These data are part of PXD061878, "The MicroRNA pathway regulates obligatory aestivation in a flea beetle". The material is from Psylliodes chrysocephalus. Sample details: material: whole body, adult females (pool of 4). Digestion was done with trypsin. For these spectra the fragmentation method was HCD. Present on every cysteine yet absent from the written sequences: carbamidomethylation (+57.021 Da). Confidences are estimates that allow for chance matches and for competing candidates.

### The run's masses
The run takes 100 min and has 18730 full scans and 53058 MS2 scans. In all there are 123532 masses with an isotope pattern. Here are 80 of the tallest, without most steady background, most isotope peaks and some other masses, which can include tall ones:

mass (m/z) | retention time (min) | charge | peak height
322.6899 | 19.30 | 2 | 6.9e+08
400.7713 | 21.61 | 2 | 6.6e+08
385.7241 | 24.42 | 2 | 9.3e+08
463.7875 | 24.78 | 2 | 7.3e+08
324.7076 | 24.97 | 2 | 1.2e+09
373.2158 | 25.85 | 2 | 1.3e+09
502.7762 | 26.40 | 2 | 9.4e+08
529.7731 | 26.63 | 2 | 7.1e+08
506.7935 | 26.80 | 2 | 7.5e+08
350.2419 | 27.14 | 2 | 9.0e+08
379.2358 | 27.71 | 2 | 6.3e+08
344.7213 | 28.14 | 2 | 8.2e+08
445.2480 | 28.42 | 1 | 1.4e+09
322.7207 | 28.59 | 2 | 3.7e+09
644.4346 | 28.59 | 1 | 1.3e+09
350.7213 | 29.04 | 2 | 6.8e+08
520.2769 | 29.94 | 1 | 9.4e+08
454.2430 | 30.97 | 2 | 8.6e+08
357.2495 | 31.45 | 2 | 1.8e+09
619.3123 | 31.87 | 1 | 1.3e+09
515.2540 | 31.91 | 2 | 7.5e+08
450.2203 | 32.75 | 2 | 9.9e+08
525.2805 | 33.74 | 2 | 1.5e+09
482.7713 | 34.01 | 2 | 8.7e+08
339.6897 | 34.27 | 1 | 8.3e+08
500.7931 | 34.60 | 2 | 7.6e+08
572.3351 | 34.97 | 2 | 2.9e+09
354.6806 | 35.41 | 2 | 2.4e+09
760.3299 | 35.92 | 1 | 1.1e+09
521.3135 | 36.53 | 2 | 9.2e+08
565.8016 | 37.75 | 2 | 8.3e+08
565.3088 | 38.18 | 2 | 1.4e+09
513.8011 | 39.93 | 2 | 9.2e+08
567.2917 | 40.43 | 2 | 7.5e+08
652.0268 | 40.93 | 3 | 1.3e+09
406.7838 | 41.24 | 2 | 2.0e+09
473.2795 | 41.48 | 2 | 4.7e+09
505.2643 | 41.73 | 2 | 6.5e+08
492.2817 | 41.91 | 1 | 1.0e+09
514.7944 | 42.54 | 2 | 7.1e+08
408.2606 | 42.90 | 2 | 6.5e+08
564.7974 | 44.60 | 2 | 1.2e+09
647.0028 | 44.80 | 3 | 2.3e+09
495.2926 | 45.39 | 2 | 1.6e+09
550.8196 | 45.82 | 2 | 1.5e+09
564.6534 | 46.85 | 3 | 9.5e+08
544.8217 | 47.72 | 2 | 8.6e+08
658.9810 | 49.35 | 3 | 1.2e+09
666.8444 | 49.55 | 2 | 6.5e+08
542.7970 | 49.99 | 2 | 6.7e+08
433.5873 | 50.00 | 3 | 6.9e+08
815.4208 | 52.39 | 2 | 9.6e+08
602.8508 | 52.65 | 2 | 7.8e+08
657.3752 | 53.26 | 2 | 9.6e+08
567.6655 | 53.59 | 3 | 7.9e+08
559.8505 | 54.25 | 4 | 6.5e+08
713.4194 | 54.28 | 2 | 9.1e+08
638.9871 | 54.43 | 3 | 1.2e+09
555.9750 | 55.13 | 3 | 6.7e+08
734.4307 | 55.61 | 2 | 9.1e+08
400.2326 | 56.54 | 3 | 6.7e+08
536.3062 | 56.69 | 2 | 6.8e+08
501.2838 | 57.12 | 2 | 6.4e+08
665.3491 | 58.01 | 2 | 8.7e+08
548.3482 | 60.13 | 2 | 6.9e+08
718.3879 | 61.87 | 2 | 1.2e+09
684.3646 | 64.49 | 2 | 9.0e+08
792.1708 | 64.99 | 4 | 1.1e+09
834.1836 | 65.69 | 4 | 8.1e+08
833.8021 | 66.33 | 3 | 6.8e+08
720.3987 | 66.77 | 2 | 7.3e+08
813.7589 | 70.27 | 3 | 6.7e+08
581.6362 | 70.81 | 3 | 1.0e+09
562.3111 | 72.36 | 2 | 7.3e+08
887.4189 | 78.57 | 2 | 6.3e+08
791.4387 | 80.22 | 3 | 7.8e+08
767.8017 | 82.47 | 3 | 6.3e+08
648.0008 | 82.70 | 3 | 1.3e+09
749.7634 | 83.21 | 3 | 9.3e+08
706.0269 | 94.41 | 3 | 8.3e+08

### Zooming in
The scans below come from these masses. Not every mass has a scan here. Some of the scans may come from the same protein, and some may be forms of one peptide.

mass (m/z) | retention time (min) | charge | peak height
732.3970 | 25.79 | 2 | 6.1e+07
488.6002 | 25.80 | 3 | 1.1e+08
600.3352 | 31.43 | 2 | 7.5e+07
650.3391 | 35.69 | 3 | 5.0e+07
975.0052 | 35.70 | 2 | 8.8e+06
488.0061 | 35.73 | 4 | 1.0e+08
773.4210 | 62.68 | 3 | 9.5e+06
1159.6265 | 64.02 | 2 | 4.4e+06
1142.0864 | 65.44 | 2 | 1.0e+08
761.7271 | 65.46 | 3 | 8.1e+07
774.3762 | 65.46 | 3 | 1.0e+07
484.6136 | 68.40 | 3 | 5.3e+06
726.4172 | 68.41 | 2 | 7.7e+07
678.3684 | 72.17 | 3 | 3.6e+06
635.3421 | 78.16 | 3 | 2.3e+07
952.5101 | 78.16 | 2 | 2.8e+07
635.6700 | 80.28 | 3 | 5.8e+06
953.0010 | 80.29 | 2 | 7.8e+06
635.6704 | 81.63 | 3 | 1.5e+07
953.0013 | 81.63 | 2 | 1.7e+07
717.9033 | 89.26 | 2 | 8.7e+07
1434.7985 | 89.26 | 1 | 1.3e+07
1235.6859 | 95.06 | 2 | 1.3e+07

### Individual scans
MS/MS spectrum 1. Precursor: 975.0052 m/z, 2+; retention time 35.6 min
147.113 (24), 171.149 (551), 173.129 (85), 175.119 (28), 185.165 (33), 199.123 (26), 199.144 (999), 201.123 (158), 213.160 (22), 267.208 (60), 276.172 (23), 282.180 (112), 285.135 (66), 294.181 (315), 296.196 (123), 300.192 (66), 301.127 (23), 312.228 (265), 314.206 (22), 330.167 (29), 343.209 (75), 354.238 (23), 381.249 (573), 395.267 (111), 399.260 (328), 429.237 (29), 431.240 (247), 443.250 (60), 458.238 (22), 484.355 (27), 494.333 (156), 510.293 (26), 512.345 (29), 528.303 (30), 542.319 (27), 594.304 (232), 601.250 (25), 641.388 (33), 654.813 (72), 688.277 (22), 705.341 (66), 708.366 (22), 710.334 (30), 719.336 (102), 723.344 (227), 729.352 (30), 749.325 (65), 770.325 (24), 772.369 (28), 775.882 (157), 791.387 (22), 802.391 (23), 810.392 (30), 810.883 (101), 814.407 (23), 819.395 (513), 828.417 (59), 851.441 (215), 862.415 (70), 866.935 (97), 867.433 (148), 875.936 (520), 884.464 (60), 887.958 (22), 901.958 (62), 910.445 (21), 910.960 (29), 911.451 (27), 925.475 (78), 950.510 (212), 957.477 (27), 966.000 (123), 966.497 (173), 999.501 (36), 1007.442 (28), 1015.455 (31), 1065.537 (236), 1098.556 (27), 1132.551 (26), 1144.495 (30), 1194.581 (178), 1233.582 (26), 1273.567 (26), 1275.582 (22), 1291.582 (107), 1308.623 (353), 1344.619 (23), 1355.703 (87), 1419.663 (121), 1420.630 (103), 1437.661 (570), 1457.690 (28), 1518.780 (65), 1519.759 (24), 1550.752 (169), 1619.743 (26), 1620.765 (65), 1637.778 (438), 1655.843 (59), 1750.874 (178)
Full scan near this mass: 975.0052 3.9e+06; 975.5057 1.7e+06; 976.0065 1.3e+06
Top hit: VVISIENEDVKEYHFK
Confidence: very strong, 99%
Close rivals: none found
Protein: Apolipophorin (PSYICH_LOCUS3168, A0A9P0CET2)
Assignments: 147.11 = y1; 171.15 = a2; 173.13 = IS-CO internal; 185.17 = VI-CO internal; 199.14 = b2; 201.12 = IS internal; 213.16 = VI internal; 276.17 = y2-H2O; 282.18 = VIS-H2O internal; 285.14 = HF internal; 294.18 = y2; 296.20 = ISI-H2O internal; 300.19 = VIS internal; 301.13 = YH internal; 312.23 = b3; 314.21 = ISI internal; 330.17 = SIE internal; 381.25 = b4-H2O; 399.26 = b4; 431.24 = y3; 443.25 = ISIE internal; 494.33 = b5-H2O; 512.35 = b5; 594.30 = y4; 641.39 = b6; 654.81 = y10 2+; 705.34 = y5-H2O; 710.33 = y11-H2O 2+; 719.34 = y11 2+; 723.34 = y5; 775.88 = y12 2+; 810.39 = y13-H2O 2+; 810.88 = y13-NH3 2+; 819.40 = y13 2+; 828.42 = b14 2+; 851.44 = y6; 866.94 = y14-H2O 2+; 867.43 = y14-H2O 2+ iso1; 875.94 = y14 2+; 884.46 = b8; 901.96 = b15 2+; 925.48 = y15 2+; 950.51 = y7; 966.00 = p-H2O 2+; 966.50 = p-NH3 2+; 999.50 = b9; 1065.54 = y8; 1194.58 = y9; 1308.62 = y10; 1355.70 = b12; 1419.66 = y11-H2O; 1420.63 = y11-NH3; 1437.66 = y11; 1518.78 = b13; 1550.75 = y12; 1620.77 = y13-NH3; 1637.78 = y13; 1655.84 = b14; 1750.87 = y14

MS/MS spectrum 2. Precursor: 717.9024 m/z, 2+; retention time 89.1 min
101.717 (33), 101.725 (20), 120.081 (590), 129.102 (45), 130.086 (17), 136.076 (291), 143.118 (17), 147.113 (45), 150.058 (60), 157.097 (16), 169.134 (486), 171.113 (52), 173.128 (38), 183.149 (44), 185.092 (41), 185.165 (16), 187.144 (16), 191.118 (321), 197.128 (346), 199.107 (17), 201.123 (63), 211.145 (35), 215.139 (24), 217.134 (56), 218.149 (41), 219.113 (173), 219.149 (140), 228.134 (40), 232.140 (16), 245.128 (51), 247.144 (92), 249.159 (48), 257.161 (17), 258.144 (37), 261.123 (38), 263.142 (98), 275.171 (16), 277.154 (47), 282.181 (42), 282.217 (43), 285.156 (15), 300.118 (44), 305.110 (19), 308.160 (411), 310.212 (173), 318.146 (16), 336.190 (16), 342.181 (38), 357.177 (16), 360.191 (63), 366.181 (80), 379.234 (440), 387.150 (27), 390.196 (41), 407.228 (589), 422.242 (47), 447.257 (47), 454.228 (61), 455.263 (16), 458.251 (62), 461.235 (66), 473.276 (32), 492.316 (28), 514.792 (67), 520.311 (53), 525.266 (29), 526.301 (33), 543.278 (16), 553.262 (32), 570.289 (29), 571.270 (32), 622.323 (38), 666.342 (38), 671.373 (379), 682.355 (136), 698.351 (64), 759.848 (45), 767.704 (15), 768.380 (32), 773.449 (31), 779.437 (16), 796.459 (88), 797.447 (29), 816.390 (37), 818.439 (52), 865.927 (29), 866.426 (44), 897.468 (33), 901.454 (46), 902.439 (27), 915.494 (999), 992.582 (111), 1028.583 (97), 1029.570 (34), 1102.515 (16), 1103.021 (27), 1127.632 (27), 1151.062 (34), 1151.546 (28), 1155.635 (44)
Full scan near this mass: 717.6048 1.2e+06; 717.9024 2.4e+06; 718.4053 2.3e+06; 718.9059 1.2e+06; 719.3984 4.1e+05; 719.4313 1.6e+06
Top hit: [-17.0265]-QVPVLPFPLAGDAK
Confidence: strong, 95%
Close rivals: none found
Protein: Apolipophorin (PSYICH_LOCUS3168, A0A9P0CET2)
Assignments: 120.08 = imm. F; 129.10 = y1-H2O; 130.09 = y1-NH3; 147.11 = y1; 169.13 = VP-CO internal; 183.15 = LP-CO internal; 197.13 = VP internal; 201.12 = y2-NH3; 211.15 = LP internal; 217.13 = PF-CO internal; 218.15 = y2; 245.13 = PF internal; 282.18 = PLA internal; 308.16 = b3; 310.21 = PVL internal; 336.19 = y7 2+; 342.18 = PFP internal; 357.18 = LAGD internal; 379.23 = a4; 390.20 = y4; 407.23 = b4; 454.23 = PLAGD internal; 455.26 = LPFP internal; 458.25 = y9 2+; 461.24 = y5; 492.32 = a5; 514.79 = y10 2+; 520.31 = b5; 525.27 = PLAGDA internal; 526.30 = PFPLA internal; 671.37 = y7; 818.44 = y8; 915.49 = y9; 1028.58 = y10

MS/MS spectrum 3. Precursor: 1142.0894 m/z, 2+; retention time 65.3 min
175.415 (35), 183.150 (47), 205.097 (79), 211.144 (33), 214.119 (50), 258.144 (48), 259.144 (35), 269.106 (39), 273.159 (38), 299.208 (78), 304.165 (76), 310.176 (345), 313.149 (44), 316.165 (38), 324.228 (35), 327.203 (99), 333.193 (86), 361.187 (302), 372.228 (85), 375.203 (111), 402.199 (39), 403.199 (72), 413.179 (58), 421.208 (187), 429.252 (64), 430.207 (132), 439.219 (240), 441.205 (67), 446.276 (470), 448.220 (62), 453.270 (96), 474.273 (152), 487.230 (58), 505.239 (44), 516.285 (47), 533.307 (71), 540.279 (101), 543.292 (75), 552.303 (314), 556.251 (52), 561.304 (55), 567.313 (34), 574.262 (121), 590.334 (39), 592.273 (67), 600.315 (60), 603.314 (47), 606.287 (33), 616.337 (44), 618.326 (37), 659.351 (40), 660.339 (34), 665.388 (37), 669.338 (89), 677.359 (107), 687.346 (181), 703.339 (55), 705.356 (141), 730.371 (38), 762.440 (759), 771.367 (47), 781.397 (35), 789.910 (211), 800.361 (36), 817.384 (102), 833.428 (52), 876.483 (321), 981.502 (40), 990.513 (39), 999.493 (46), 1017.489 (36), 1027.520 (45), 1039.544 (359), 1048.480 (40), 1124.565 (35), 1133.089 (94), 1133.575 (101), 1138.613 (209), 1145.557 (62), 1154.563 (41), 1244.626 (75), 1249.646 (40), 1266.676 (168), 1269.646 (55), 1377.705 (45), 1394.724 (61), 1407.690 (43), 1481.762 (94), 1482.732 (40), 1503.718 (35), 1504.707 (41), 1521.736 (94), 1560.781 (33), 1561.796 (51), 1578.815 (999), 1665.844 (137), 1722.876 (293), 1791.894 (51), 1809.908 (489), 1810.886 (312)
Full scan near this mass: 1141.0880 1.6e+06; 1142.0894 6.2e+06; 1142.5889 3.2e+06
Top hit: FGVGISGSPSQQVYNPILEYK
Confidence: very strong, 99%
Close rivals: none found
Protein: Apolipophorin (PSYICH_LOCUS3168, A0A9P0CET2)
Assignments: 183.15 = PI-CO internal; 205.10 = b2; 211.14 = PI internal; 214.12 = GVG internal; 258.14 = GIS internal; 304.17 = b3; 310.18 = y2; 313.15 = PSQ internal; 324.23 = PIL internal; 327.20 = GVGI internal; 333.19 = a4; 361.19 = b4; 421.21 = y3-H2O; 439.22 = y3; 446.28 = a5; 453.27 = PILE internal; 474.27 = b5; 505.24 = QVYN internal; 533.31 = a6; 540.28 = PSQQV internal; 543.29 = b6-H2O; 552.30 = y4; 561.30 = b6; 590.33 = a7; 600.32 = b7-H2O; 616.34 = PILEY internal; 618.33 = b7; 665.39 = y5; 677.36 = a8; 687.35 = b8-H2O; 703.34 = PSQQVY internal; 705.36 = b8; 762.44 = y6; 781.40 = y13-NH3 2+; 789.91 = y13 2+; 833.43 = y14 2+; 876.48 = y7; 981.50 = y18-H2O 2+; 990.51 = y18 2+; 999.49 = b11-H2O; 1039.54 = y8; 1133.09 = p-H2O 2+; 1133.58 = p-NH3 2+; 1138.61 = y9; 1145.56 = b12; 1244.63 = b13; 1249.65 = y10-NH3; 1266.68 = y10; 1377.71 = y11-NH3; 1394.72 = y11; 1407.69 = b14; 1481.76 = y12; 1503.72 = b15-H2O; 1504.71 = b15-NH3; 1521.74 = b15; 1561.80 = y13-NH3; 1578.82 = y13; 1665.84 = y14; 1722.88 = y15; 1791.89 = y16-H2O; 1809.91 = y16

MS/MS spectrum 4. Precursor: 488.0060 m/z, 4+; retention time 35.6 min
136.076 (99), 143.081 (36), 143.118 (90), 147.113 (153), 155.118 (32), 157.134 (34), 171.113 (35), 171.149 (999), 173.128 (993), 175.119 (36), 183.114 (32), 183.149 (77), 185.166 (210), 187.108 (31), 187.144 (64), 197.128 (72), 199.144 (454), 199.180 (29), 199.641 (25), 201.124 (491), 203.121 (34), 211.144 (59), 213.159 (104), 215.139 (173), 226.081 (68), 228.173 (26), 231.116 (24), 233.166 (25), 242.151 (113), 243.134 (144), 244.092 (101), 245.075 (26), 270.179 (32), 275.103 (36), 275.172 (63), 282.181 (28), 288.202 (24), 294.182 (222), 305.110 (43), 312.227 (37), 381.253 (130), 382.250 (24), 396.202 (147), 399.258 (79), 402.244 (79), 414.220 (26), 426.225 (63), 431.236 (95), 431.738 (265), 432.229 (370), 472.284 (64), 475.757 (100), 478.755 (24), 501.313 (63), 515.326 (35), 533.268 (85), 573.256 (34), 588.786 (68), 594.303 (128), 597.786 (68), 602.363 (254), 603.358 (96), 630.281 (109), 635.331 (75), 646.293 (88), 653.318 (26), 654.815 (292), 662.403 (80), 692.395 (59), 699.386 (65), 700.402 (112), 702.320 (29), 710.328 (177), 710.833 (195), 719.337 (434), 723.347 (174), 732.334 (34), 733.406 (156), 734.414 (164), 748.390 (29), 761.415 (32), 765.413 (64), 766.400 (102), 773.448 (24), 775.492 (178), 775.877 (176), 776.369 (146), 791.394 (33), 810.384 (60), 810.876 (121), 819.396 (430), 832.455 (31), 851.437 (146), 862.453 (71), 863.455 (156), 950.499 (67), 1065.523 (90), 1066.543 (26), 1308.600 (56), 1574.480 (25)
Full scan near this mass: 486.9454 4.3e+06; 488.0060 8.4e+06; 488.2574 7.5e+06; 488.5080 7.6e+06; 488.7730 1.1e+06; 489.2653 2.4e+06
The same neutral mass as scan 1, at another charge and at about the same time. Shared peaks include scan 1's y6, y7, y8, y10, y10 2+, y11 2+, y12 2+ and y13 2+.
Top hit: VVISIENEDVKEYHFK
Confidence: very strong, 99%
Close rivals: none found
Protein: Apolipophorin (PSYICH_LOCUS3168, A0A9P0CET2)
Assignments: 136.08 = imm. Y; 147.11 = y1; 171.15 = a2; 173.13 = IS-CO internal; 183.11 = IS-H2O internal; 185.17 = VI-CO internal; 199.14 = b2; 201.12 = IS internal; 213.16 = VI internal; 215.14 = IE-CO internal; 226.08 = EN-H2O internal; 243.13 = IE internal; 244.09 = EN internal; 245.08 = ED internal; 294.18 = y2; 312.23 = b3; 381.25 = b4-H2O; 399.26 = b4; 414.22 = y3-NH3; 426.23 = y6 2+; 431.24 = y3; 475.76 = y7 2+; 533.27 = y8 2+; 588.79 = y9-H2O 2+; 594.30 = y4; 597.79 = y9 2+; 646.29 = y10-NH3 2+; 654.82 = y10 2+; 710.33 = y11-H2O 2+; 710.83 = y11-NH3 2+; 719.34 = y11 2+; 723.35 = y5; 775.88 = y12 2+; 810.38 = y13-H2O 2+; 810.88 = y13-NH3 2+; 819.40 = y13 2+; 851.44 = y6; 950.50 = y7; 1065.52 = y8; 1308.60 = y10

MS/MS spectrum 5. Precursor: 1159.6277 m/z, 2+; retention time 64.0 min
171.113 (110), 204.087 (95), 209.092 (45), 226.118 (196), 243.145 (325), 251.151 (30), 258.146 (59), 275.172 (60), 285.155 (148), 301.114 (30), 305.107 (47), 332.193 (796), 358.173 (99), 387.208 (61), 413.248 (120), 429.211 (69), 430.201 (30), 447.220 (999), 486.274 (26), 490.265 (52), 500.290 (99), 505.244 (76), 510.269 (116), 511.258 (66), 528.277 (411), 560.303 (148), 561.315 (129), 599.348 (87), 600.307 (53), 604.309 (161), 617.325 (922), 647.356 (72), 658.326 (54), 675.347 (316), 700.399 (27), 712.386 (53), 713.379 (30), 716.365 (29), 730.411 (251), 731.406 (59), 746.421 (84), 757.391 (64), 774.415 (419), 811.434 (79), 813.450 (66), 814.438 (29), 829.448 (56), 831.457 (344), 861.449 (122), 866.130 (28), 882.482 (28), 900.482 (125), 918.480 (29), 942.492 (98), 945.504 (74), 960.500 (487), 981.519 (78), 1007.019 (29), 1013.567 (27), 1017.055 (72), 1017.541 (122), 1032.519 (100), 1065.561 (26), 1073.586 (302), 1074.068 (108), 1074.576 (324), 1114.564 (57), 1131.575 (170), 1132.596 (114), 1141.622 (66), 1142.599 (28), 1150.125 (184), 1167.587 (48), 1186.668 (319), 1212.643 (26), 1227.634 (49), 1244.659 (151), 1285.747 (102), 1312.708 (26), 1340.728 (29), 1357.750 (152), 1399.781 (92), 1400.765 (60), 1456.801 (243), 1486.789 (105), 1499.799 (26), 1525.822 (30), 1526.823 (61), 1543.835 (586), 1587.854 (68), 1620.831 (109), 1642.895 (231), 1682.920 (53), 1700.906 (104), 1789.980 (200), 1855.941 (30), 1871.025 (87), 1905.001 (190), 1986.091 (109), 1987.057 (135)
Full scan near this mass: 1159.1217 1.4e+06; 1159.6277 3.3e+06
Top hit: AVNKDFVSGNVLIETIGLN[+0.9840]GQK isolated at M+1
Confidence: strong, 90%
Close rivals: none found
Protein: Apolipophorin (PSYICH_LOCUS3168, A0A9P0CET2)
Assignments: 171.11 = b2; 243.15 = NK internal; 258.15 = y2-NH3; 275.17 = y2; 285.16 = b3; 301.11 = N[+0.9840]GQ internal; 332.19 = y3; 358.17 = NKD internal; 413.25 = b4; 429.21 = y4-H2O; 430.20 = y4-NH3; 447.22 = y4; 490.27 = KDFV internal; 505.24 = NKDF internal; 510.27 = b5-H2O; 511.26 = b5-NH3; 528.28 = b5; 560.30 = y5; 600.31 = y6-NH3; 617.33 = y6; 647.36 = a6; 658.33 = b6-NH3; 675.35 = b6; 700.40 = y13 2+; 713.38 = y7-NH3; 730.41 = y7; 746.42 = a7; 757.39 = b7-NH3; 774.42 = b7; 813.45 = y8-H2O; 814.44 = y8-NH3; 831.46 = y8; 861.45 = b8; 918.48 = b9; 942.49 = y9-H2O; 960.50 = y9; 1017.06 = y19 2+; 1032.52 = b10; 1065.56 = y20-NH3 2+; 1073.59 = y10; 1074.07 = y20 2+; 1074.58 = y20 2+ iso1; 1114.56 = b11-NH3; 1131.58 = b11; 1150.13 = p-H2O 2+; 1186.67 = y11; 1227.63 = b12-NH3; 1244.66 = b12; 1285.75 = y12; 1340.73 = b13-NH3; 1357.75 = b13; 1399.78 = y13; 1456.80 = y14; 1486.79 = b14; 1525.82 = y15-H2O; 1526.82 = y15-NH3; 1543.84 = y15; 1587.85 = b15; 1642.90 = y16; 1682.92 = b16-H2O; 1700.91 = b16; 1789.98 = y17; 1871.03 = b18; 1905.00 = y18

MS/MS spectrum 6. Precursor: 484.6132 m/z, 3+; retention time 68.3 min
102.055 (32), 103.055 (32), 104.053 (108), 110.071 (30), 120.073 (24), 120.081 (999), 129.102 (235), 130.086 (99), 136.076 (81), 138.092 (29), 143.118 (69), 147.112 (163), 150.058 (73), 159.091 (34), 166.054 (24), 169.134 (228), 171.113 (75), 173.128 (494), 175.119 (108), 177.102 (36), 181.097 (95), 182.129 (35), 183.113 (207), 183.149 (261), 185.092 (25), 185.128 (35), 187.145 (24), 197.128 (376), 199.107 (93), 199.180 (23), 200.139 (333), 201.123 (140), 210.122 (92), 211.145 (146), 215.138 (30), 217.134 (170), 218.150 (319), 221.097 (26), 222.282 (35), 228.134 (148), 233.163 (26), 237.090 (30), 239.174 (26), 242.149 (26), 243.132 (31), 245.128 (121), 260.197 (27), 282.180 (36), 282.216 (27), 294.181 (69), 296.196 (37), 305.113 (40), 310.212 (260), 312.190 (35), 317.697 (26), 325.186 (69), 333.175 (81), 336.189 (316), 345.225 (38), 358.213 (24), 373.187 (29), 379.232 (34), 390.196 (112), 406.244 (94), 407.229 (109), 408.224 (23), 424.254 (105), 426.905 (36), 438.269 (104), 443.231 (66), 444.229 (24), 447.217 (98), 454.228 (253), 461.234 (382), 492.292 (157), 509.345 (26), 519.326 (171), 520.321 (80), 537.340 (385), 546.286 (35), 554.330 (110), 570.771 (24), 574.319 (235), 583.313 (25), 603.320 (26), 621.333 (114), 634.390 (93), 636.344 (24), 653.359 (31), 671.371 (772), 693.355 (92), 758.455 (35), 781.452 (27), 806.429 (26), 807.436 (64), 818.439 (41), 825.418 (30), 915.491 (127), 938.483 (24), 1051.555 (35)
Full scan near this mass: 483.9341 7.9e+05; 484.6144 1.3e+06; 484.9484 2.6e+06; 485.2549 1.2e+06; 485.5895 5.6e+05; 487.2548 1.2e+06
Against scan 2, the neutral mass is about 17.03 Da heavier. Recurring here: that scan's y1, y2, y4, y5, y7, y7 2+, y8 and y9. Shifted by that mass: scan 2's b3 to 325.19, b4 to 424.25, b5 to 537.34.
Top hit: QVPVLPFPLAGDAK
Confidence: very strong, 99%
Close rivals: none found
Protein: Apolipophorin (PSYICH_LOCUS3168, A0A9P0CET2)
Assignments: 120.08 = imm. F; 129.10 = y1-H2O; 130.09 = y1-NH3; 147.11 = y1; 169.13 = VP-CO internal; 183.15 = LP-CO internal; 185.13 = LA internal; 197.13 = VP internal; 200.14 = a2; 201.12 = y2-NH3; 210.12 = b2-H2O; 211.15 = LP internal; 217.13 = PF-CO internal; 218.15 = y2; 228.13 = b2; 242.15 = LAG internal; 245.13 = PF internal; 282.18 = PLA internal; 296.20 = VPV internal; 310.21 = PVL internal; 325.19 = b3; 333.18 = y3; 336.19 = y7 2+; 358.21 = LPF internal; 390.20 = y4; 406.24 = b4-H2O; 407.23 = b4-NH3; 424.25 = b4; 454.23 = PLAGD internal; 461.23 = y5; 509.35 = a5; 519.33 = b5-H2O; 537.34 = b5; 554.33 = PVLPF internal; 574.32 = y6; 634.39 = b6; 653.36 = y7-H2O; 671.37 = y7; 781.45 = b7; 818.44 = y8; 915.49 = y9

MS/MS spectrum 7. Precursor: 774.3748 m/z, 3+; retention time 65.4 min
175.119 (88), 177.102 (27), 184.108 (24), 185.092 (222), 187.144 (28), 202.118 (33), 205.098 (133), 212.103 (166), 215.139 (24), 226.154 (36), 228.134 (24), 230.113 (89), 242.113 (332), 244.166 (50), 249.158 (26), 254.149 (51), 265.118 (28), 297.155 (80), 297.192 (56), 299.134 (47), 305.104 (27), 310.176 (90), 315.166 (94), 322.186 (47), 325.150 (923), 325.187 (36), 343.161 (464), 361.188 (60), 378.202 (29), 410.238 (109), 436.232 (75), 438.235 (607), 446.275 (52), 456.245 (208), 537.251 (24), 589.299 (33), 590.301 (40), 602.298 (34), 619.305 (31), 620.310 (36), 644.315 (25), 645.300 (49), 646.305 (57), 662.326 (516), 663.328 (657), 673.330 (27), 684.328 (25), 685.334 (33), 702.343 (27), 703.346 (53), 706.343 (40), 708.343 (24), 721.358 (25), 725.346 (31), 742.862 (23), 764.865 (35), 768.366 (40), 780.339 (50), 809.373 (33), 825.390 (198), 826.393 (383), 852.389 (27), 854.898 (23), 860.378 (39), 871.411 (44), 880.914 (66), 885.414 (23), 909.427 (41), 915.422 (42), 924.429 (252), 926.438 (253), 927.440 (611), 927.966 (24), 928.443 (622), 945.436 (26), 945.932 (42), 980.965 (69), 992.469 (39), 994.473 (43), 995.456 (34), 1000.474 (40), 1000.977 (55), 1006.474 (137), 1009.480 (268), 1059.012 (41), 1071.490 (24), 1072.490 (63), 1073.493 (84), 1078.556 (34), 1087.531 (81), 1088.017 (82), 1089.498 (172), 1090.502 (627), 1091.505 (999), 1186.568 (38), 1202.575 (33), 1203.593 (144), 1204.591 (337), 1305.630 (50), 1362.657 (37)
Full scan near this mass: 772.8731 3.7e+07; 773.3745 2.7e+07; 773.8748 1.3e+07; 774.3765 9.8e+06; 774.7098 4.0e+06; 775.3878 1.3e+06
Top hit: FGVGISGSPSQQVYNPILEYK and a calcium ion in place of two protons (+37.947 Da), position not fixed by the fragments
Confidence: very weak, 35%
Close rivals: none of these, moderate, 65%
Protein: Apolipophorin (PSYICH_LOCUS3168, A0A9P0CET2), if the peptide is right
Assignments: 177.10 = a2; 205.10 = b2; 310.18 = y2; 343.16 = y5-H2O 2+; 361.19 = b4; 685.33 = y5-H2O; 703.35 = y5; 706.34 = y19 3+; 768.37 = p-H2O 3+; 880.91 = y15 2+; 915.42 = y16-H2O 2+; 924.43 = y16 2+; 980.97 = y17 2+; 1000.47 = b11-NH3; 1000.98 = y18-NH3 2+; 1009.48 = y18 2+; 1059.01 = y19 2+; 1087.53 = y20 2+

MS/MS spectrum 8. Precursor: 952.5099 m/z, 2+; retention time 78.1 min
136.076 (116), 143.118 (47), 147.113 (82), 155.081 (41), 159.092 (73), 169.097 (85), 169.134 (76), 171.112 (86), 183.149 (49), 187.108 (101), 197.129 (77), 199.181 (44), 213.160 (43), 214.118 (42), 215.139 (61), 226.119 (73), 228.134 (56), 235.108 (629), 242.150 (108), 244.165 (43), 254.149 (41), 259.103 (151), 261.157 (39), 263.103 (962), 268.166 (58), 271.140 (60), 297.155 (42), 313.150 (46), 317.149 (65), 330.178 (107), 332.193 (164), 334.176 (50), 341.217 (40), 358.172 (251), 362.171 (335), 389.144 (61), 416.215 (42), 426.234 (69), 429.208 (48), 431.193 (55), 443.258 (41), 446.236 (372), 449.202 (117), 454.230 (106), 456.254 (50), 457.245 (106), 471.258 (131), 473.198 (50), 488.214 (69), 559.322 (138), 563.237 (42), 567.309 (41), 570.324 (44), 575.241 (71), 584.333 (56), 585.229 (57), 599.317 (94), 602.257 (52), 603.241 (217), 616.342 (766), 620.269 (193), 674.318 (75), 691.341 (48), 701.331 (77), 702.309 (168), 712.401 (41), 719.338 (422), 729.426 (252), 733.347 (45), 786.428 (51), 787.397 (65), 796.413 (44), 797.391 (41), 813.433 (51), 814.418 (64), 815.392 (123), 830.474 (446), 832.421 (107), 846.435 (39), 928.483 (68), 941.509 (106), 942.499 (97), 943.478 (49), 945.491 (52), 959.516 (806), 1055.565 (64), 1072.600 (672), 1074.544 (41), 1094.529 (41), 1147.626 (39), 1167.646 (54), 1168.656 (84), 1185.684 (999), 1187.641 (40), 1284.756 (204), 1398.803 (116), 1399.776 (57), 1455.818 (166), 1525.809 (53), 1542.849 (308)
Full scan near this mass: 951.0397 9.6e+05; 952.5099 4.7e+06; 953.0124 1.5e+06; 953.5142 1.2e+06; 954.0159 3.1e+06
Top hit: DFVSGNVLIETIGLNGQK
Confidence: very strong, 99%
Close rivals: none found
Protein: Apolipophorin (PSYICH_LOCUS3168, A0A9P0CET2)
Assignments: 143.12 = IG-CO internal; 147.11 = y1; 169.10 = VS-H2O internal; 171.11 = IG internal; 187.11 = VS internal; 197.13 = TI-H2O internal; 213.16 = VL internal; 214.12 = NV internal; 215.14 = TI internal; 228.13 = LN internal; 235.11 = a2; 259.10 = SGN internal; 263.10 = b2; 271.14 = GNV internal; 332.19 = y3; 334.18 = a3; 358.17 = VSGN internal; 362.17 = b3; 429.21 = y4-NH3; 431.19 = b4-H2O; 446.24 = y4; 449.20 = b4; 471.26 = y9-H2O 2+; 488.21 = b5-H2O; 559.32 = y5; 599.32 = y6-NH3; 602.26 = b6-H2O; 603.24 = b6-NH3; 616.34 = y6; 620.27 = b6; 691.34 = a7; 701.33 = b7-H2O; 702.31 = b7-NH3; 712.40 = y7-NH3; 719.34 = b7; 729.43 = y7; 814.42 = b8-H2O; 815.39 = b8-NH3; 830.47 = y8; 832.42 = b8; 928.48 = b9-NH3; 941.51 = y9-H2O; 959.52 = y9; 1055.57 = y10-NH3; 1072.60 = y10; 1074.54 = b10; 1168.66 = y11-NH3; 1185.68 = y11; 1284.76 = y12; 1398.80 = y13; 1455.82 = y14; 1542.85 = y15

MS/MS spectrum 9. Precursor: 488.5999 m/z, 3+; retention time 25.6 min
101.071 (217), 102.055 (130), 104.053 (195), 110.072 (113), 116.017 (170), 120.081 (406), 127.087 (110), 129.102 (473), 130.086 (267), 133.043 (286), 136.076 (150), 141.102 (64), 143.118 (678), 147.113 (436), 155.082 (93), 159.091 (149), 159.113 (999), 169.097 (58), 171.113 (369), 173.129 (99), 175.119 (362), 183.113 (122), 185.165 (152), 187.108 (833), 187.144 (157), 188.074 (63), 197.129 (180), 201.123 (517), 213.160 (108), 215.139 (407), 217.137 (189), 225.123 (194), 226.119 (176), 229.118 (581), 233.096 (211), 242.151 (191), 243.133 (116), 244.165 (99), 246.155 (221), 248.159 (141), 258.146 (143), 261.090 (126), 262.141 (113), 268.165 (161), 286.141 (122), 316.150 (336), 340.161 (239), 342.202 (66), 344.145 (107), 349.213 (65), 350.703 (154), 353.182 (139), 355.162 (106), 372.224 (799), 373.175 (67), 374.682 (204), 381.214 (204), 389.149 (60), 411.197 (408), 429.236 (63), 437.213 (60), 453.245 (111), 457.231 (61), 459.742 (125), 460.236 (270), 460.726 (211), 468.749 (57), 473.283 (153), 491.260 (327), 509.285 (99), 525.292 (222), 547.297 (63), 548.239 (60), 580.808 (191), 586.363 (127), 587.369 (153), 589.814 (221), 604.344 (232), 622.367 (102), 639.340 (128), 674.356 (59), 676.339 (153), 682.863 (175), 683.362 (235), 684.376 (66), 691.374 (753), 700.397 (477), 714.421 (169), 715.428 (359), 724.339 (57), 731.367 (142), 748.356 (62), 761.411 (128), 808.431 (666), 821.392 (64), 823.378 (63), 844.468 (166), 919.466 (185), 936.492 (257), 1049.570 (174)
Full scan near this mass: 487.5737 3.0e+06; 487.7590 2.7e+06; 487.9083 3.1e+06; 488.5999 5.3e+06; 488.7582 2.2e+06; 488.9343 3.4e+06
Top hit: VSVELQGELHPQK
Confidence: very strong, 99%
Close rivals: none found
Protein: Apolipophorin (PSYICH_LOCUS3168, A0A9P0CET2)
Assignments: 101.07 = imm. Q; 102.06 = imm. E; 110.07 = imm. H; 129.10 = y1-H2O; 130.09 = y1-NH3; 147.11 = y1; 159.11 = a2; 169.10 = b2-H2O; 187.11 = b2; 258.15 = y2-NH3; 268.17 = b3-H2O; 316.15 = SVE internal; 342.20 = VEL internal; 372.22 = y3; 429.24 = SVEL internal; 437.21 = GELH internal; 459.74 = y8-H2O 2+; 460.24 = y8-NH3 2+; 468.75 = y8 2+; 509.29 = y4; 525.29 = y9 2+; 580.81 = y10-H2O 2+; 589.81 = y10 2+; 622.37 = y5; 639.34 = y11 2+; 674.36 = y12-NH3 2+; 682.86 = y12 2+; 683.36 = y12 2+ iso1; 808.43 = y7; 919.47 = y8-NH3; 936.49 = y8; 1049.57 = y9

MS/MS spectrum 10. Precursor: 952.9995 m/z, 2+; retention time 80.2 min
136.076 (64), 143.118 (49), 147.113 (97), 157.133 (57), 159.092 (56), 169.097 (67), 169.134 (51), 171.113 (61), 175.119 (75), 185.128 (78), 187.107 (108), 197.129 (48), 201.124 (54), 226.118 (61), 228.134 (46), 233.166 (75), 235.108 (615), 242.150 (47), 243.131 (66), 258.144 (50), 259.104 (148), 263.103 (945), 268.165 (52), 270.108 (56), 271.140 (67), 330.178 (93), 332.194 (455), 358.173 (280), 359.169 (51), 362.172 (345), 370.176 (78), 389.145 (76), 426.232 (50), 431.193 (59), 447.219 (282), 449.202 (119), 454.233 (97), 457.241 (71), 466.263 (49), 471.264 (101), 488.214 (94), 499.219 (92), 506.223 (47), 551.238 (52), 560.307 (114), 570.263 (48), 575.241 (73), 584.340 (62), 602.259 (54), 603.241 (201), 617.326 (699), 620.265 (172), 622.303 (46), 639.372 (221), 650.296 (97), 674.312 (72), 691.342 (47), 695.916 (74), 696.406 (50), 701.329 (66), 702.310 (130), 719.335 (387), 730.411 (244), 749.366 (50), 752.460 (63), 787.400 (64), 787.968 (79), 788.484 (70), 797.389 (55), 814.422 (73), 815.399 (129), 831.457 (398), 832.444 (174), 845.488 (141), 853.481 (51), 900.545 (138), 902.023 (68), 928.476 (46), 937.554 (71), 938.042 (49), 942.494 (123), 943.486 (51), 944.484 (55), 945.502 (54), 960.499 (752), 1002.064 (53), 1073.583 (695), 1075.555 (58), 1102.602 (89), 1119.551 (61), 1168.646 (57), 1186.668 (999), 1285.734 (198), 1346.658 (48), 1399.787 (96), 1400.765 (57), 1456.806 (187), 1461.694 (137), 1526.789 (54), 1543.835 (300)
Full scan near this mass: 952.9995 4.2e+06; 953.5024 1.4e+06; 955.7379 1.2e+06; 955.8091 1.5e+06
Against scan 8, this peptide measures about 0.98 Da heavier. The peaks in common include that scan's b2, b3, b4, b6, b7, y1 and y3. Shifted by that mass: scan 8's y4 to 447.22, y5 to 560.31, y6 to 617.33, y7 to 730.41, y8 to 831.46.
Top hit: DFVSGNVLIETIGLN[+0.9840]GQK
Confidence: very strong, 99%
Close rivals: none found
Protein: Apolipophorin (PSYICH_LOCUS3168, A0A9P0CET2)
Assignments: 143.12 = IG-CO internal; 147.11 = y1; 169.10 = VS-H2O internal; 171.11 = IG internal; 187.11 = VS internal; 235.11 = a2; 258.14 = y2-NH3; 259.10 = SGN internal; 263.10 = b2; 271.14 = GNV internal; 332.19 = y3; 358.17 = VSGN internal; 362.17 = b3; 431.19 = b4-H2O; 447.22 = y4; 449.20 = b4; 488.21 = b5-H2O; 506.22 = b5; 560.31 = y5; 602.26 = b6-H2O; 603.24 = b6-NH3; 617.33 = y6; 620.27 = b6; 691.34 = a7; 701.33 = b7-H2O; 702.31 = b7-NH3; 719.34 = b7; 730.41 = y7; 815.40 = b8-NH3; 831.46 = y8; 928.48 = b9-NH3; 942.49 = y9-H2O; 943.49 = y9-NH3; 944.48 = p-NH3 2+; 945.50 = b9; 960.50 = y9; 1073.58 = y10; 1168.65 = y11-H2O; 1186.67 = y11; 1285.73 = y12; 1399.79 = y13; 1456.81 = y14; 1526.79 = y15-NH3; 1543.84 = y15

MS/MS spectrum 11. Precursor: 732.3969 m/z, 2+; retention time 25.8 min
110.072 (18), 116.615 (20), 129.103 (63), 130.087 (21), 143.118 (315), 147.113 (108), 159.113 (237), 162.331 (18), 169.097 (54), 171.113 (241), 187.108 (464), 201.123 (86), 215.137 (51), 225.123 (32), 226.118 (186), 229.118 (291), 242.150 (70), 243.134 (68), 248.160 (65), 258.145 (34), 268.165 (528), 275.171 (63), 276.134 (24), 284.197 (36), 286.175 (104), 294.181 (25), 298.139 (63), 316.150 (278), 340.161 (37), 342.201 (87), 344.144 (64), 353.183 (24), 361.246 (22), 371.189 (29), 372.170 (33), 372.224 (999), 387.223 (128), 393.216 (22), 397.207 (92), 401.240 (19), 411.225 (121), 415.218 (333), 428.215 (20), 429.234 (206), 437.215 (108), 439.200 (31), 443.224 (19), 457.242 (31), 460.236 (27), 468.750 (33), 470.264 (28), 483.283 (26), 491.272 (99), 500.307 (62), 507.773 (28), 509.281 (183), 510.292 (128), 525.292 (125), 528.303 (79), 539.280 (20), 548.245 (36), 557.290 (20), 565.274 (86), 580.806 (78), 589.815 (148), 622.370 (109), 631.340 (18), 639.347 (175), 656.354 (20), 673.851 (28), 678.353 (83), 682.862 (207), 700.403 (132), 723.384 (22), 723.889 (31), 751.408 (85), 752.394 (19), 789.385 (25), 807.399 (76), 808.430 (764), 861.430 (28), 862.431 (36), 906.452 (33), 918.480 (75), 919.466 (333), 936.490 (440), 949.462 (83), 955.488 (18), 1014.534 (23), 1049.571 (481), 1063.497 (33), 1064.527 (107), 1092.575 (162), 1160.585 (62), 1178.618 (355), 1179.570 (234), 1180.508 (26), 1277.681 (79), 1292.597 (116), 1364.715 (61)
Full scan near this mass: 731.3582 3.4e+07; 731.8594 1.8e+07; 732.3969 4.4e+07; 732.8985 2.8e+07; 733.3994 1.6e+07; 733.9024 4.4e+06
The same neutral mass as scan 9, at another charge and at about the same time. Shared peaks include that scan's y7, y8, y8 2+, y9, y9 2+, y10 2+, y11 2+ and y12 2+.
Top hit: VSVELQGELHPQK
Confidence: very strong, 99%
Close rivals: none found
Protein: Apolipophorin (PSYICH_LOCUS3168, A0A9P0CET2)
Assignments: 110.07 = imm. H; 129.10 = y1-H2O; 130.09 = y1-NH3; 147.11 = y1; 159.11 = a2; 169.10 = b2-H2O; 187.11 = b2; 201.12 = VE-CO internal; 215.14 = EL-CO internal; 225.12 = EL-H2O internal; 226.12 = PQ internal; 229.12 = VE internal; 242.15 = LQ internal; 243.13 = EL internal; 258.15 = y2-NH3; 268.17 = b3-H2O; 275.17 = y2; 286.18 = b3; 298.14 = SVE-H2O internal; 316.15 = SVE internal; 342.20 = VEL internal; 353.18 = ELQ-H2O internal; 371.19 = ELQ internal; 372.22 = y3; 387.22 = a4; 397.21 = b4-H2O; 415.22 = b4; 428.22 = ELQG internal; 429.23 = SVEL internal; 437.22 = GELH internal; 460.24 = y8-NH3 2+; 468.75 = y8 2+; 470.26 = VELQ internal; 491.27 = y4-H2O; 500.31 = a5; 509.28 = y4; 510.29 = b5-H2O; 525.29 = y9 2+; 528.30 = b5; 580.81 = y10-H2O 2+; 589.82 = y10 2+; 622.37 = y5; 639.35 = y11 2+; 656.35 = b6; 673.85 = y12-H2O 2+; 682.86 = y12 2+; 723.38 = p-H2O 2+; 723.89 = p-NH3 2+; 751.41 = y6; 808.43 = y7; 918.48 = y8-H2O; 919.47 = y8-NH3; 936.49 = y8; 1049.57 = y9; 1092.58 = b10; 1178.62 = y10; 1277.68 = y11; 1364.72 = y12

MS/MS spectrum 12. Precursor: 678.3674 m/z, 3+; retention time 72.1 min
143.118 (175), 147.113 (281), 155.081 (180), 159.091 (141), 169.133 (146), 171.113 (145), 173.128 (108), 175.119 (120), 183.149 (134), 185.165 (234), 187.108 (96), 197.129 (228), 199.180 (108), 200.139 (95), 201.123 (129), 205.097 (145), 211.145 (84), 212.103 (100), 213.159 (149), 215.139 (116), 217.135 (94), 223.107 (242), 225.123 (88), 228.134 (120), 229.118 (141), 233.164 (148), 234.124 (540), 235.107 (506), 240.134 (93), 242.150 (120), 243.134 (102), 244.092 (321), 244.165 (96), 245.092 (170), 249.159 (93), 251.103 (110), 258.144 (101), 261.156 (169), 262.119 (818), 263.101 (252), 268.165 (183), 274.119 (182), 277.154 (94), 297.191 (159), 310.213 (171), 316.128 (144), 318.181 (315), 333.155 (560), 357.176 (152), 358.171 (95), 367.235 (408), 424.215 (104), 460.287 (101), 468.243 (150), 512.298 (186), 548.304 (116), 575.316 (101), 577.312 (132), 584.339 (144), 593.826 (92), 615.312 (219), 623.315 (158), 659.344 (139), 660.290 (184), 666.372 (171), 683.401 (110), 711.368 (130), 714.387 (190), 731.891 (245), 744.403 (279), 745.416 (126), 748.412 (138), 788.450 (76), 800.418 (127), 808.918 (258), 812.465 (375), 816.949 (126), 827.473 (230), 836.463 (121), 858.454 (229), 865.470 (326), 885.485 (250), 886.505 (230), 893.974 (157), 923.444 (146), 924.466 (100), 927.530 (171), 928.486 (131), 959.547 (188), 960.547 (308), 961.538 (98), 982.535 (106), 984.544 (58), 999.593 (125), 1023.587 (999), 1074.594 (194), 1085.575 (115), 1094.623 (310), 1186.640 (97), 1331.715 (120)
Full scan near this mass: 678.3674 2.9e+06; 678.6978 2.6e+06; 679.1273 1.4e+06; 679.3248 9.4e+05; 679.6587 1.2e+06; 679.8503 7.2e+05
Compared with scan 10, the neutral mass is about 128.10 Da heavier. The peaks in common include that scan's b2 and y1. Moved by the same mass: that scan's y3 to 460.29 (y4 here), y4 to 575.32 (y5 here), y6 to 745.42 (y7 here), y8 to 959.55 (y9 here).
Top hit: DFVSGNVLIETIGLN[+0.9840]GQKK
Confidence: moderate, 70%
Close rivals: none of these, very weak, 30%
Protein: Apolipophorin (PSYICH_LOCUS3168, A0A9P0CET2), if the peptide is right
Assignments: 147.11 = y1; 235.11 = a2; 245.09 = b2-H2O; 263.10 = b2; 460.29 = y4; 575.32 = y5; 745.42 = y7; 827.47 = y16-H2O 2+; 836.46 = y16 2+; 928.49 = b9-NH3; 959.55 = y9

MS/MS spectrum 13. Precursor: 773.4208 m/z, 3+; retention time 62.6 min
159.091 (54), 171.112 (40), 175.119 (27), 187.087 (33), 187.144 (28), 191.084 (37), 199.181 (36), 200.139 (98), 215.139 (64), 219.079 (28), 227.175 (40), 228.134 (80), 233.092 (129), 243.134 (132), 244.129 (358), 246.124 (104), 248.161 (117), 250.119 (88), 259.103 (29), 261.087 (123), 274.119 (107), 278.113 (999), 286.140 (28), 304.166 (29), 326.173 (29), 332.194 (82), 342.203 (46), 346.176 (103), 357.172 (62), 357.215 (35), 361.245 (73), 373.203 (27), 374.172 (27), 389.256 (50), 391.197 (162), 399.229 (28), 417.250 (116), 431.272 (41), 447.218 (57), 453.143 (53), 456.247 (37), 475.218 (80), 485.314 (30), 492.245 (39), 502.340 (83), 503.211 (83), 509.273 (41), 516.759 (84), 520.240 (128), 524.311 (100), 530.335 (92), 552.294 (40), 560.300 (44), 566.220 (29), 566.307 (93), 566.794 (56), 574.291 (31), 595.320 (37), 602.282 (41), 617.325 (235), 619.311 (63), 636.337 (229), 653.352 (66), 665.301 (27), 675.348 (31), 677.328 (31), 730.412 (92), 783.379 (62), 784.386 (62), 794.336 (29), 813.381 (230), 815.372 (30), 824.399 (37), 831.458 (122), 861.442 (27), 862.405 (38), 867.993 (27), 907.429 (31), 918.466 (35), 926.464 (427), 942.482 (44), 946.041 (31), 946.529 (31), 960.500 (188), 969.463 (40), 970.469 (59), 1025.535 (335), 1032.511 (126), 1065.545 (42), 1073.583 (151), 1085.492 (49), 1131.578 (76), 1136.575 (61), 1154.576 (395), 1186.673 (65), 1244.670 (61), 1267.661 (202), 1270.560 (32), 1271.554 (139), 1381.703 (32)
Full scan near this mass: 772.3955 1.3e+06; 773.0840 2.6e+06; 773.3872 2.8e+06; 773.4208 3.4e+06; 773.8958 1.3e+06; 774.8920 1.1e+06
Top hit: AVNKDFVSGNVLIETIGLN[+0.9840]GQK isolated at M+1
Confidence: very weak, 30%
Close rivals: none of these, moderate, 70%
Protein: Apolipophorin (PSYICH_LOCUS3168, A0A9P0CET2), if the peptide is right
Assignments: 171.11 = b2; 332.19 = y3; 447.22 = y4; 516.76 = b10 2+; 560.30 = y5; 617.33 = y6; 675.35 = b6; 730.41 = y7; 831.46 = y8; 861.44 = b8; 918.47 = b9; 942.48 = y9-H2O; 960.50 = y9; 1032.51 = b10; 1065.55 = y20-NH3 2+; 1073.58 = y10; 1131.58 = b11; 1186.67 = y11; 1244.67 = b12

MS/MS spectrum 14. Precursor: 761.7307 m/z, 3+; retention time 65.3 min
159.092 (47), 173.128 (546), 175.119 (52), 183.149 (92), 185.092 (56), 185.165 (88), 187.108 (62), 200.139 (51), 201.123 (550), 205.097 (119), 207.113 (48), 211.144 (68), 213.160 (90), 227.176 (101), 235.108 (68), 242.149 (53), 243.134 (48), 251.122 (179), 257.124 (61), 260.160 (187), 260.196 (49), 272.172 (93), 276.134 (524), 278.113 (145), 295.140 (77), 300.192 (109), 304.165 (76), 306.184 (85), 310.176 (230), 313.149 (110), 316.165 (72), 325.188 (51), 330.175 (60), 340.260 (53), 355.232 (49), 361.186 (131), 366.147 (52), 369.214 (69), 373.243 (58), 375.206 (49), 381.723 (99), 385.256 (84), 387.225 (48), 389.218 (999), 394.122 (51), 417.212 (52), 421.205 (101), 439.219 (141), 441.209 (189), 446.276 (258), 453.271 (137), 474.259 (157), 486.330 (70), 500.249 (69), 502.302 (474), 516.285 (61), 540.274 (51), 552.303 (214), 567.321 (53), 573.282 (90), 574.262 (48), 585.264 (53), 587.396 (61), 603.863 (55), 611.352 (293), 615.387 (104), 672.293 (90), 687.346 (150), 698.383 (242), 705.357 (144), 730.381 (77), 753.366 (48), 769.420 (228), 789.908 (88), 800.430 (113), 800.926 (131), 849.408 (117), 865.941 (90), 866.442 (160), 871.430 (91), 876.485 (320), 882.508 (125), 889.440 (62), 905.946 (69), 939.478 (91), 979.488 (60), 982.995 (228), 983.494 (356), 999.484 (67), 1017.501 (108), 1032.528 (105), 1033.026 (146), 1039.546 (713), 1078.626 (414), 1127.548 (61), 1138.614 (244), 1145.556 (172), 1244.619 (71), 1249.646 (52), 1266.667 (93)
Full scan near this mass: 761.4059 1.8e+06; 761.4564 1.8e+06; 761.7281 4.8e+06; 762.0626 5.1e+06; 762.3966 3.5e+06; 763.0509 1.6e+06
The same neutral mass as scan 3, at another charge and at about the same time. The peaks in common include that scan's y2, y3, y4, y7, y8, y9, y10 and y13 2+.
Top hit: FGVGISGSPSQQVYNPILEYK
Confidence: very strong, 99%
Close rivals: none found
Protein: Apolipophorin (PSYICH_LOCUS3168, A0A9P0CET2)
Assignments: 205.10 = b2; 295.14 = PSQ-H2O internal; 304.17 = b3; 310.18 = y2; 313.15 = PSQ internal; 325.19 = NPI internal; 361.19 = b4; 381.72 = y6 2+; 421.21 = y3-H2O; 439.22 = y3; 441.21 = PSQQ internal; 453.27 = PILE internal; 540.27 = PSQQV internal; 552.30 = y4; 687.35 = b8-H2O; 705.36 = b8; 789.91 = y13 2+; 871.43 = b10-H2O; 876.49 = y7; 889.44 = b10; 999.48 = b11-H2O; 1017.50 = b11; 1039.55 = y8; 1127.55 = b12-H2O; 1138.61 = y9; 1145.56 = b12; 1244.62 = b13; 1249.65 = y10-NH3; 1266.67 = y10

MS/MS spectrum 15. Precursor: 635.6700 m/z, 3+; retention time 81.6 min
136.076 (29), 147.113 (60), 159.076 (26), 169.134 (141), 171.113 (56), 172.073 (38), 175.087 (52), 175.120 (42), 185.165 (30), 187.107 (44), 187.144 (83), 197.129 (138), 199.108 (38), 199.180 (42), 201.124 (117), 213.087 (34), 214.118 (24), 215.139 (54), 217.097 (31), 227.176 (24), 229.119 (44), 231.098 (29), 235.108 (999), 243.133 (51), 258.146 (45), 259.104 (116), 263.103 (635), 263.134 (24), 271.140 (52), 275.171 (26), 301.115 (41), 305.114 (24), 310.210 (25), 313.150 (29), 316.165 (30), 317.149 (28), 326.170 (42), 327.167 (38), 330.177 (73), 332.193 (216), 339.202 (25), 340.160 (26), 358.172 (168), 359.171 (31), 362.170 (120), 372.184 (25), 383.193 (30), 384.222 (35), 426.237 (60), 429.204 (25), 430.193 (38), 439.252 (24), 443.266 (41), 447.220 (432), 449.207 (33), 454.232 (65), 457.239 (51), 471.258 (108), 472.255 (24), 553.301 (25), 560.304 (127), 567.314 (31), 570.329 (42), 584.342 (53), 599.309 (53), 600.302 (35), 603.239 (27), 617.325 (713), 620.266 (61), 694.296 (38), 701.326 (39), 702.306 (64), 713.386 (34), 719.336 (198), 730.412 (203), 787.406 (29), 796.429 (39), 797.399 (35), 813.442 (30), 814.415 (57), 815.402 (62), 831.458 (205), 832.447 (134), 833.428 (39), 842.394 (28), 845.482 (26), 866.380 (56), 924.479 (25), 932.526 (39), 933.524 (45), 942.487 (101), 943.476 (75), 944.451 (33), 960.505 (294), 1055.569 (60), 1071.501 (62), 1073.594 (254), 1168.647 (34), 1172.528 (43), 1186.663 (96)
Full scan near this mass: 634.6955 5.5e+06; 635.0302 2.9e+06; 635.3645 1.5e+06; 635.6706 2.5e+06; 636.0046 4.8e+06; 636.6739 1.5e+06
The same neutral mass as scan 10, at another charge. The peaks in common include that scan's y4, y5, y6, y7, y8, y9, y10 and y11.
Top hit: DFVSGNVLIETIGLN[+0.9840]GQK
Confidence: very strong, 99%
Close rivals: none found
Protein: Apolipophorin (PSYICH_LOCUS3168, A0A9P0CET2)
Assignments: 147.11 = y1; 171.11 = IG internal; 172.07 = GN internal; 187.11 = VS internal; 187.14 = TI-CO internal; 197.13 = TI-H2O internal; 199.18 = LI-CO internal; 201.12 = LN[+0.9840]-CO internal; 213.09 = ET-H2O internal; 214.12 = NV internal; 215.14 = TI internal; 227.18 = LI internal; 229.12 = LN[+0.9840] internal; 231.10 = ET internal; 235.11 = a2; 243.13 = IE internal; 258.15 = y2-NH3; 259.10 = SGN internal; 263.10 = b2; 271.14 = GNV internal; 275.17 = y2; 301.12 = N[+0.9840]GQ internal; 332.19 = y3; 358.17 = VSGN internal; 362.17 = b3; 384.22 = GNVL internal; 430.19 = y4-NH3; 447.22 = y4; 449.21 = b4; 560.30 = y5; 600.30 = y6-NH3; 603.24 = b6-NH3; 617.33 = y6; 620.27 = b6; 701.33 = b7-H2O; 702.31 = b7-NH3; 713.39 = y7-NH3; 719.34 = b7; 730.41 = y7; 813.44 = y8-H2O; 814.42 = b8-H2O; 815.40 = b8-NH3; 831.46 = y8; 942.49 = y9-H2O; 943.48 = y9-NH3; 960.51 = y9; 1055.57 = y10-H2O; 1073.59 = y10; 1168.65 = y11-H2O; 1186.66 = y11

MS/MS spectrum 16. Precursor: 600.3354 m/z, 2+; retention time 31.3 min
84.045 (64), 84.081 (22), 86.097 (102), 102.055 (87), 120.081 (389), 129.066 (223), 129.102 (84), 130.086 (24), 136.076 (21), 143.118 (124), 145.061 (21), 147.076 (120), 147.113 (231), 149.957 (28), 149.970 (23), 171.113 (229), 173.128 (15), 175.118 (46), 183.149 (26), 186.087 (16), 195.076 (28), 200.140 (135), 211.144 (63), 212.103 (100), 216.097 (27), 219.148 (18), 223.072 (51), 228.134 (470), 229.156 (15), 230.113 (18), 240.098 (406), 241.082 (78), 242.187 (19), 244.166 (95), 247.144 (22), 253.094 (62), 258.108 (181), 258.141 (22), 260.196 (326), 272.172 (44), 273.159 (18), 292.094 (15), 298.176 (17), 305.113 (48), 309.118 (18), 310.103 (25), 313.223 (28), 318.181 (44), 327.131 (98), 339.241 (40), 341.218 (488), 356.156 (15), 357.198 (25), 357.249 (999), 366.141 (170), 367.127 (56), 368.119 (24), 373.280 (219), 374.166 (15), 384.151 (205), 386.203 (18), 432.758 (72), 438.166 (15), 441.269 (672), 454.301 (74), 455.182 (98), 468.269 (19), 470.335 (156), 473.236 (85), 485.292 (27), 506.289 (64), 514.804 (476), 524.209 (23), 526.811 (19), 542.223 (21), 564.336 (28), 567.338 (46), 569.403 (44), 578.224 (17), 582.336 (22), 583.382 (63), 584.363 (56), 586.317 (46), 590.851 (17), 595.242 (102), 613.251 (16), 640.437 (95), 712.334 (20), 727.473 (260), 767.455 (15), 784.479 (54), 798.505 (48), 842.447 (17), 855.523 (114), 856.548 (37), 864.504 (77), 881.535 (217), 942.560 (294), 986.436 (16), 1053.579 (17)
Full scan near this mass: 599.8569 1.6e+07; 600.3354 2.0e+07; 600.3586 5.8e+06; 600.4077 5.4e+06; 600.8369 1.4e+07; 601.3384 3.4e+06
Top hit: EQSGASAVIPLK
Confidence: very strong, 99%
Close rivals: none found
Protein: Apolipophorin (PSYICH_LOCUS3168, A0A9P0CET2)
Assignments: 84.05 = imm. E-H2O; 84.08 = imm. K-NH3; 86.10 = imm. L/I; 102.06 = a1; 129.10 = y1-H2O; 130.09 = y1-NH3; 147.11 = y1; 216.10 = SGA internal; 230.11 = a2; 240.10 = b2-H2O; 241.08 = b2-NH3; 242.19 = y2-H2O; 258.11 = b2; 260.20 = y2; 327.13 = b3-H2O; 339.24 = y3-H2O; 357.25 = y3; 384.15 = b4-H2O; 455.18 = b5-H2O; 470.34 = y4; 526.81 = y11-H2O 2+; 542.22 = b6-H2O; 569.40 = y5; 613.25 = b7-H2O; 640.44 = y6; 712.33 = b8-H2O; 727.47 = y7; 798.51 = y8; 855.52 = y9; 942.56 = y10

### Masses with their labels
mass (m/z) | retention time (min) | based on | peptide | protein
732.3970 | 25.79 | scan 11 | VSVELQGELHPQK | Apolipophorin (A0A9P0CET2)
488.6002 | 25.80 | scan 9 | VSVELQGELHPQK | Apolipophorin (A0A9P0CET2)
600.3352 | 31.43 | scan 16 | EQSGASAVIPLK | Apolipophorin (A0A9P0CET2)
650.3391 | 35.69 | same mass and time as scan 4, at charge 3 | VVISIENEDVKEYHFK | Apolipophorin (A0A9P0CET2)
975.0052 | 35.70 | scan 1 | VVISIENEDVKEYHFK | Apolipophorin (A0A9P0CET2)
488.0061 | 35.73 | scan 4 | VVISIENEDVKEYHFK | Apolipophorin (A0A9P0CET2)
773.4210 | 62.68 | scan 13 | AVNKDFVSGNVLIETIGLN[+0.9840]GQK isolated at M+1 (only a guess) | Apolipophorin (A0A9P0CET2), if the peptide is right
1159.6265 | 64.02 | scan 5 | AVNKDFVSGNVLIETIGLN[+0.9840]GQK isolated at M+1 | Apolipophorin (A0A9P0CET2)
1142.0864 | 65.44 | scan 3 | FGVGISGSPSQQVYNPILEYK | Apolipophorin (A0A9P0CET2)
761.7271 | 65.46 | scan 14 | FGVGISGSPSQQVYNPILEYK | Apolipophorin (A0A9P0CET2)
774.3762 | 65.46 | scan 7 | FGVGISGSPSQQVYNPILEYK with a calcium ion in place of two protons (+37.947 Da); the site is not settled (only a guess) | Apolipophorin (A0A9P0CET2), if the peptide is right
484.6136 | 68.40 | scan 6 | QVPVLPFPLAGDAK | Apolipophorin (A0A9P0CET2)
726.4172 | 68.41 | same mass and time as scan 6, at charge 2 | QVPVLPFPLAGDAK | Apolipophorin (A0A9P0CET2)
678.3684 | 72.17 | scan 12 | DFVSGNVLIETIGLN[+0.9840]GQKK (uncertain) | Apolipophorin (A0A9P0CET2), if the peptide is right
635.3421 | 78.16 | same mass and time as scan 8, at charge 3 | DFVSGNVLIETIGLNGQK | Apolipophorin (A0A9P0CET2)
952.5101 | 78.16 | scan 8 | DFVSGNVLIETIGLNGQK | Apolipophorin (A0A9P0CET2)
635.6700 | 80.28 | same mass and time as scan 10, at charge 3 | DFVSGNVLIETIGLN[+0.9840]GQK | Apolipophorin (A0A9P0CET2)
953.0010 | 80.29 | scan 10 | DFVSGNVLIETIGLN[+0.9840]GQK | Apolipophorin (A0A9P0CET2)
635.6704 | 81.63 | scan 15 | DFVSGNVLIETIGLN[+0.9840]GQK | Apolipophorin (A0A9P0CET2)
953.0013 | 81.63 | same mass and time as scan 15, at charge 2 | DFVSGNVLIETIGLN[+0.9840]GQK | Apolipophorin (A0A9P0CET2)
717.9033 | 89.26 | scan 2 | [-17.0265]-QVPVLPFPLAGDAK | Apolipophorin (A0A9P0CET2)
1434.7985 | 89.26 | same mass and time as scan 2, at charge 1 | [-17.0265]-QVPVLPFPLAGDAK | Apolipophorin (A0A9P0CET2)
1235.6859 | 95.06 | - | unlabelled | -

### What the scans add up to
- Scans 1, 2, 3, 4, 5, 6, 8, 9, 10, 11, 14, 15 and 16: 7 peptides of Apolipophorin (PSYICH_LOCUS3168, A0A9P0CET2). These scans cover residues 925-936, 971-1022, 1024-1036 and 1079-1099 of its 3356 residues. Scans 7, 12 and 13 may belong here too.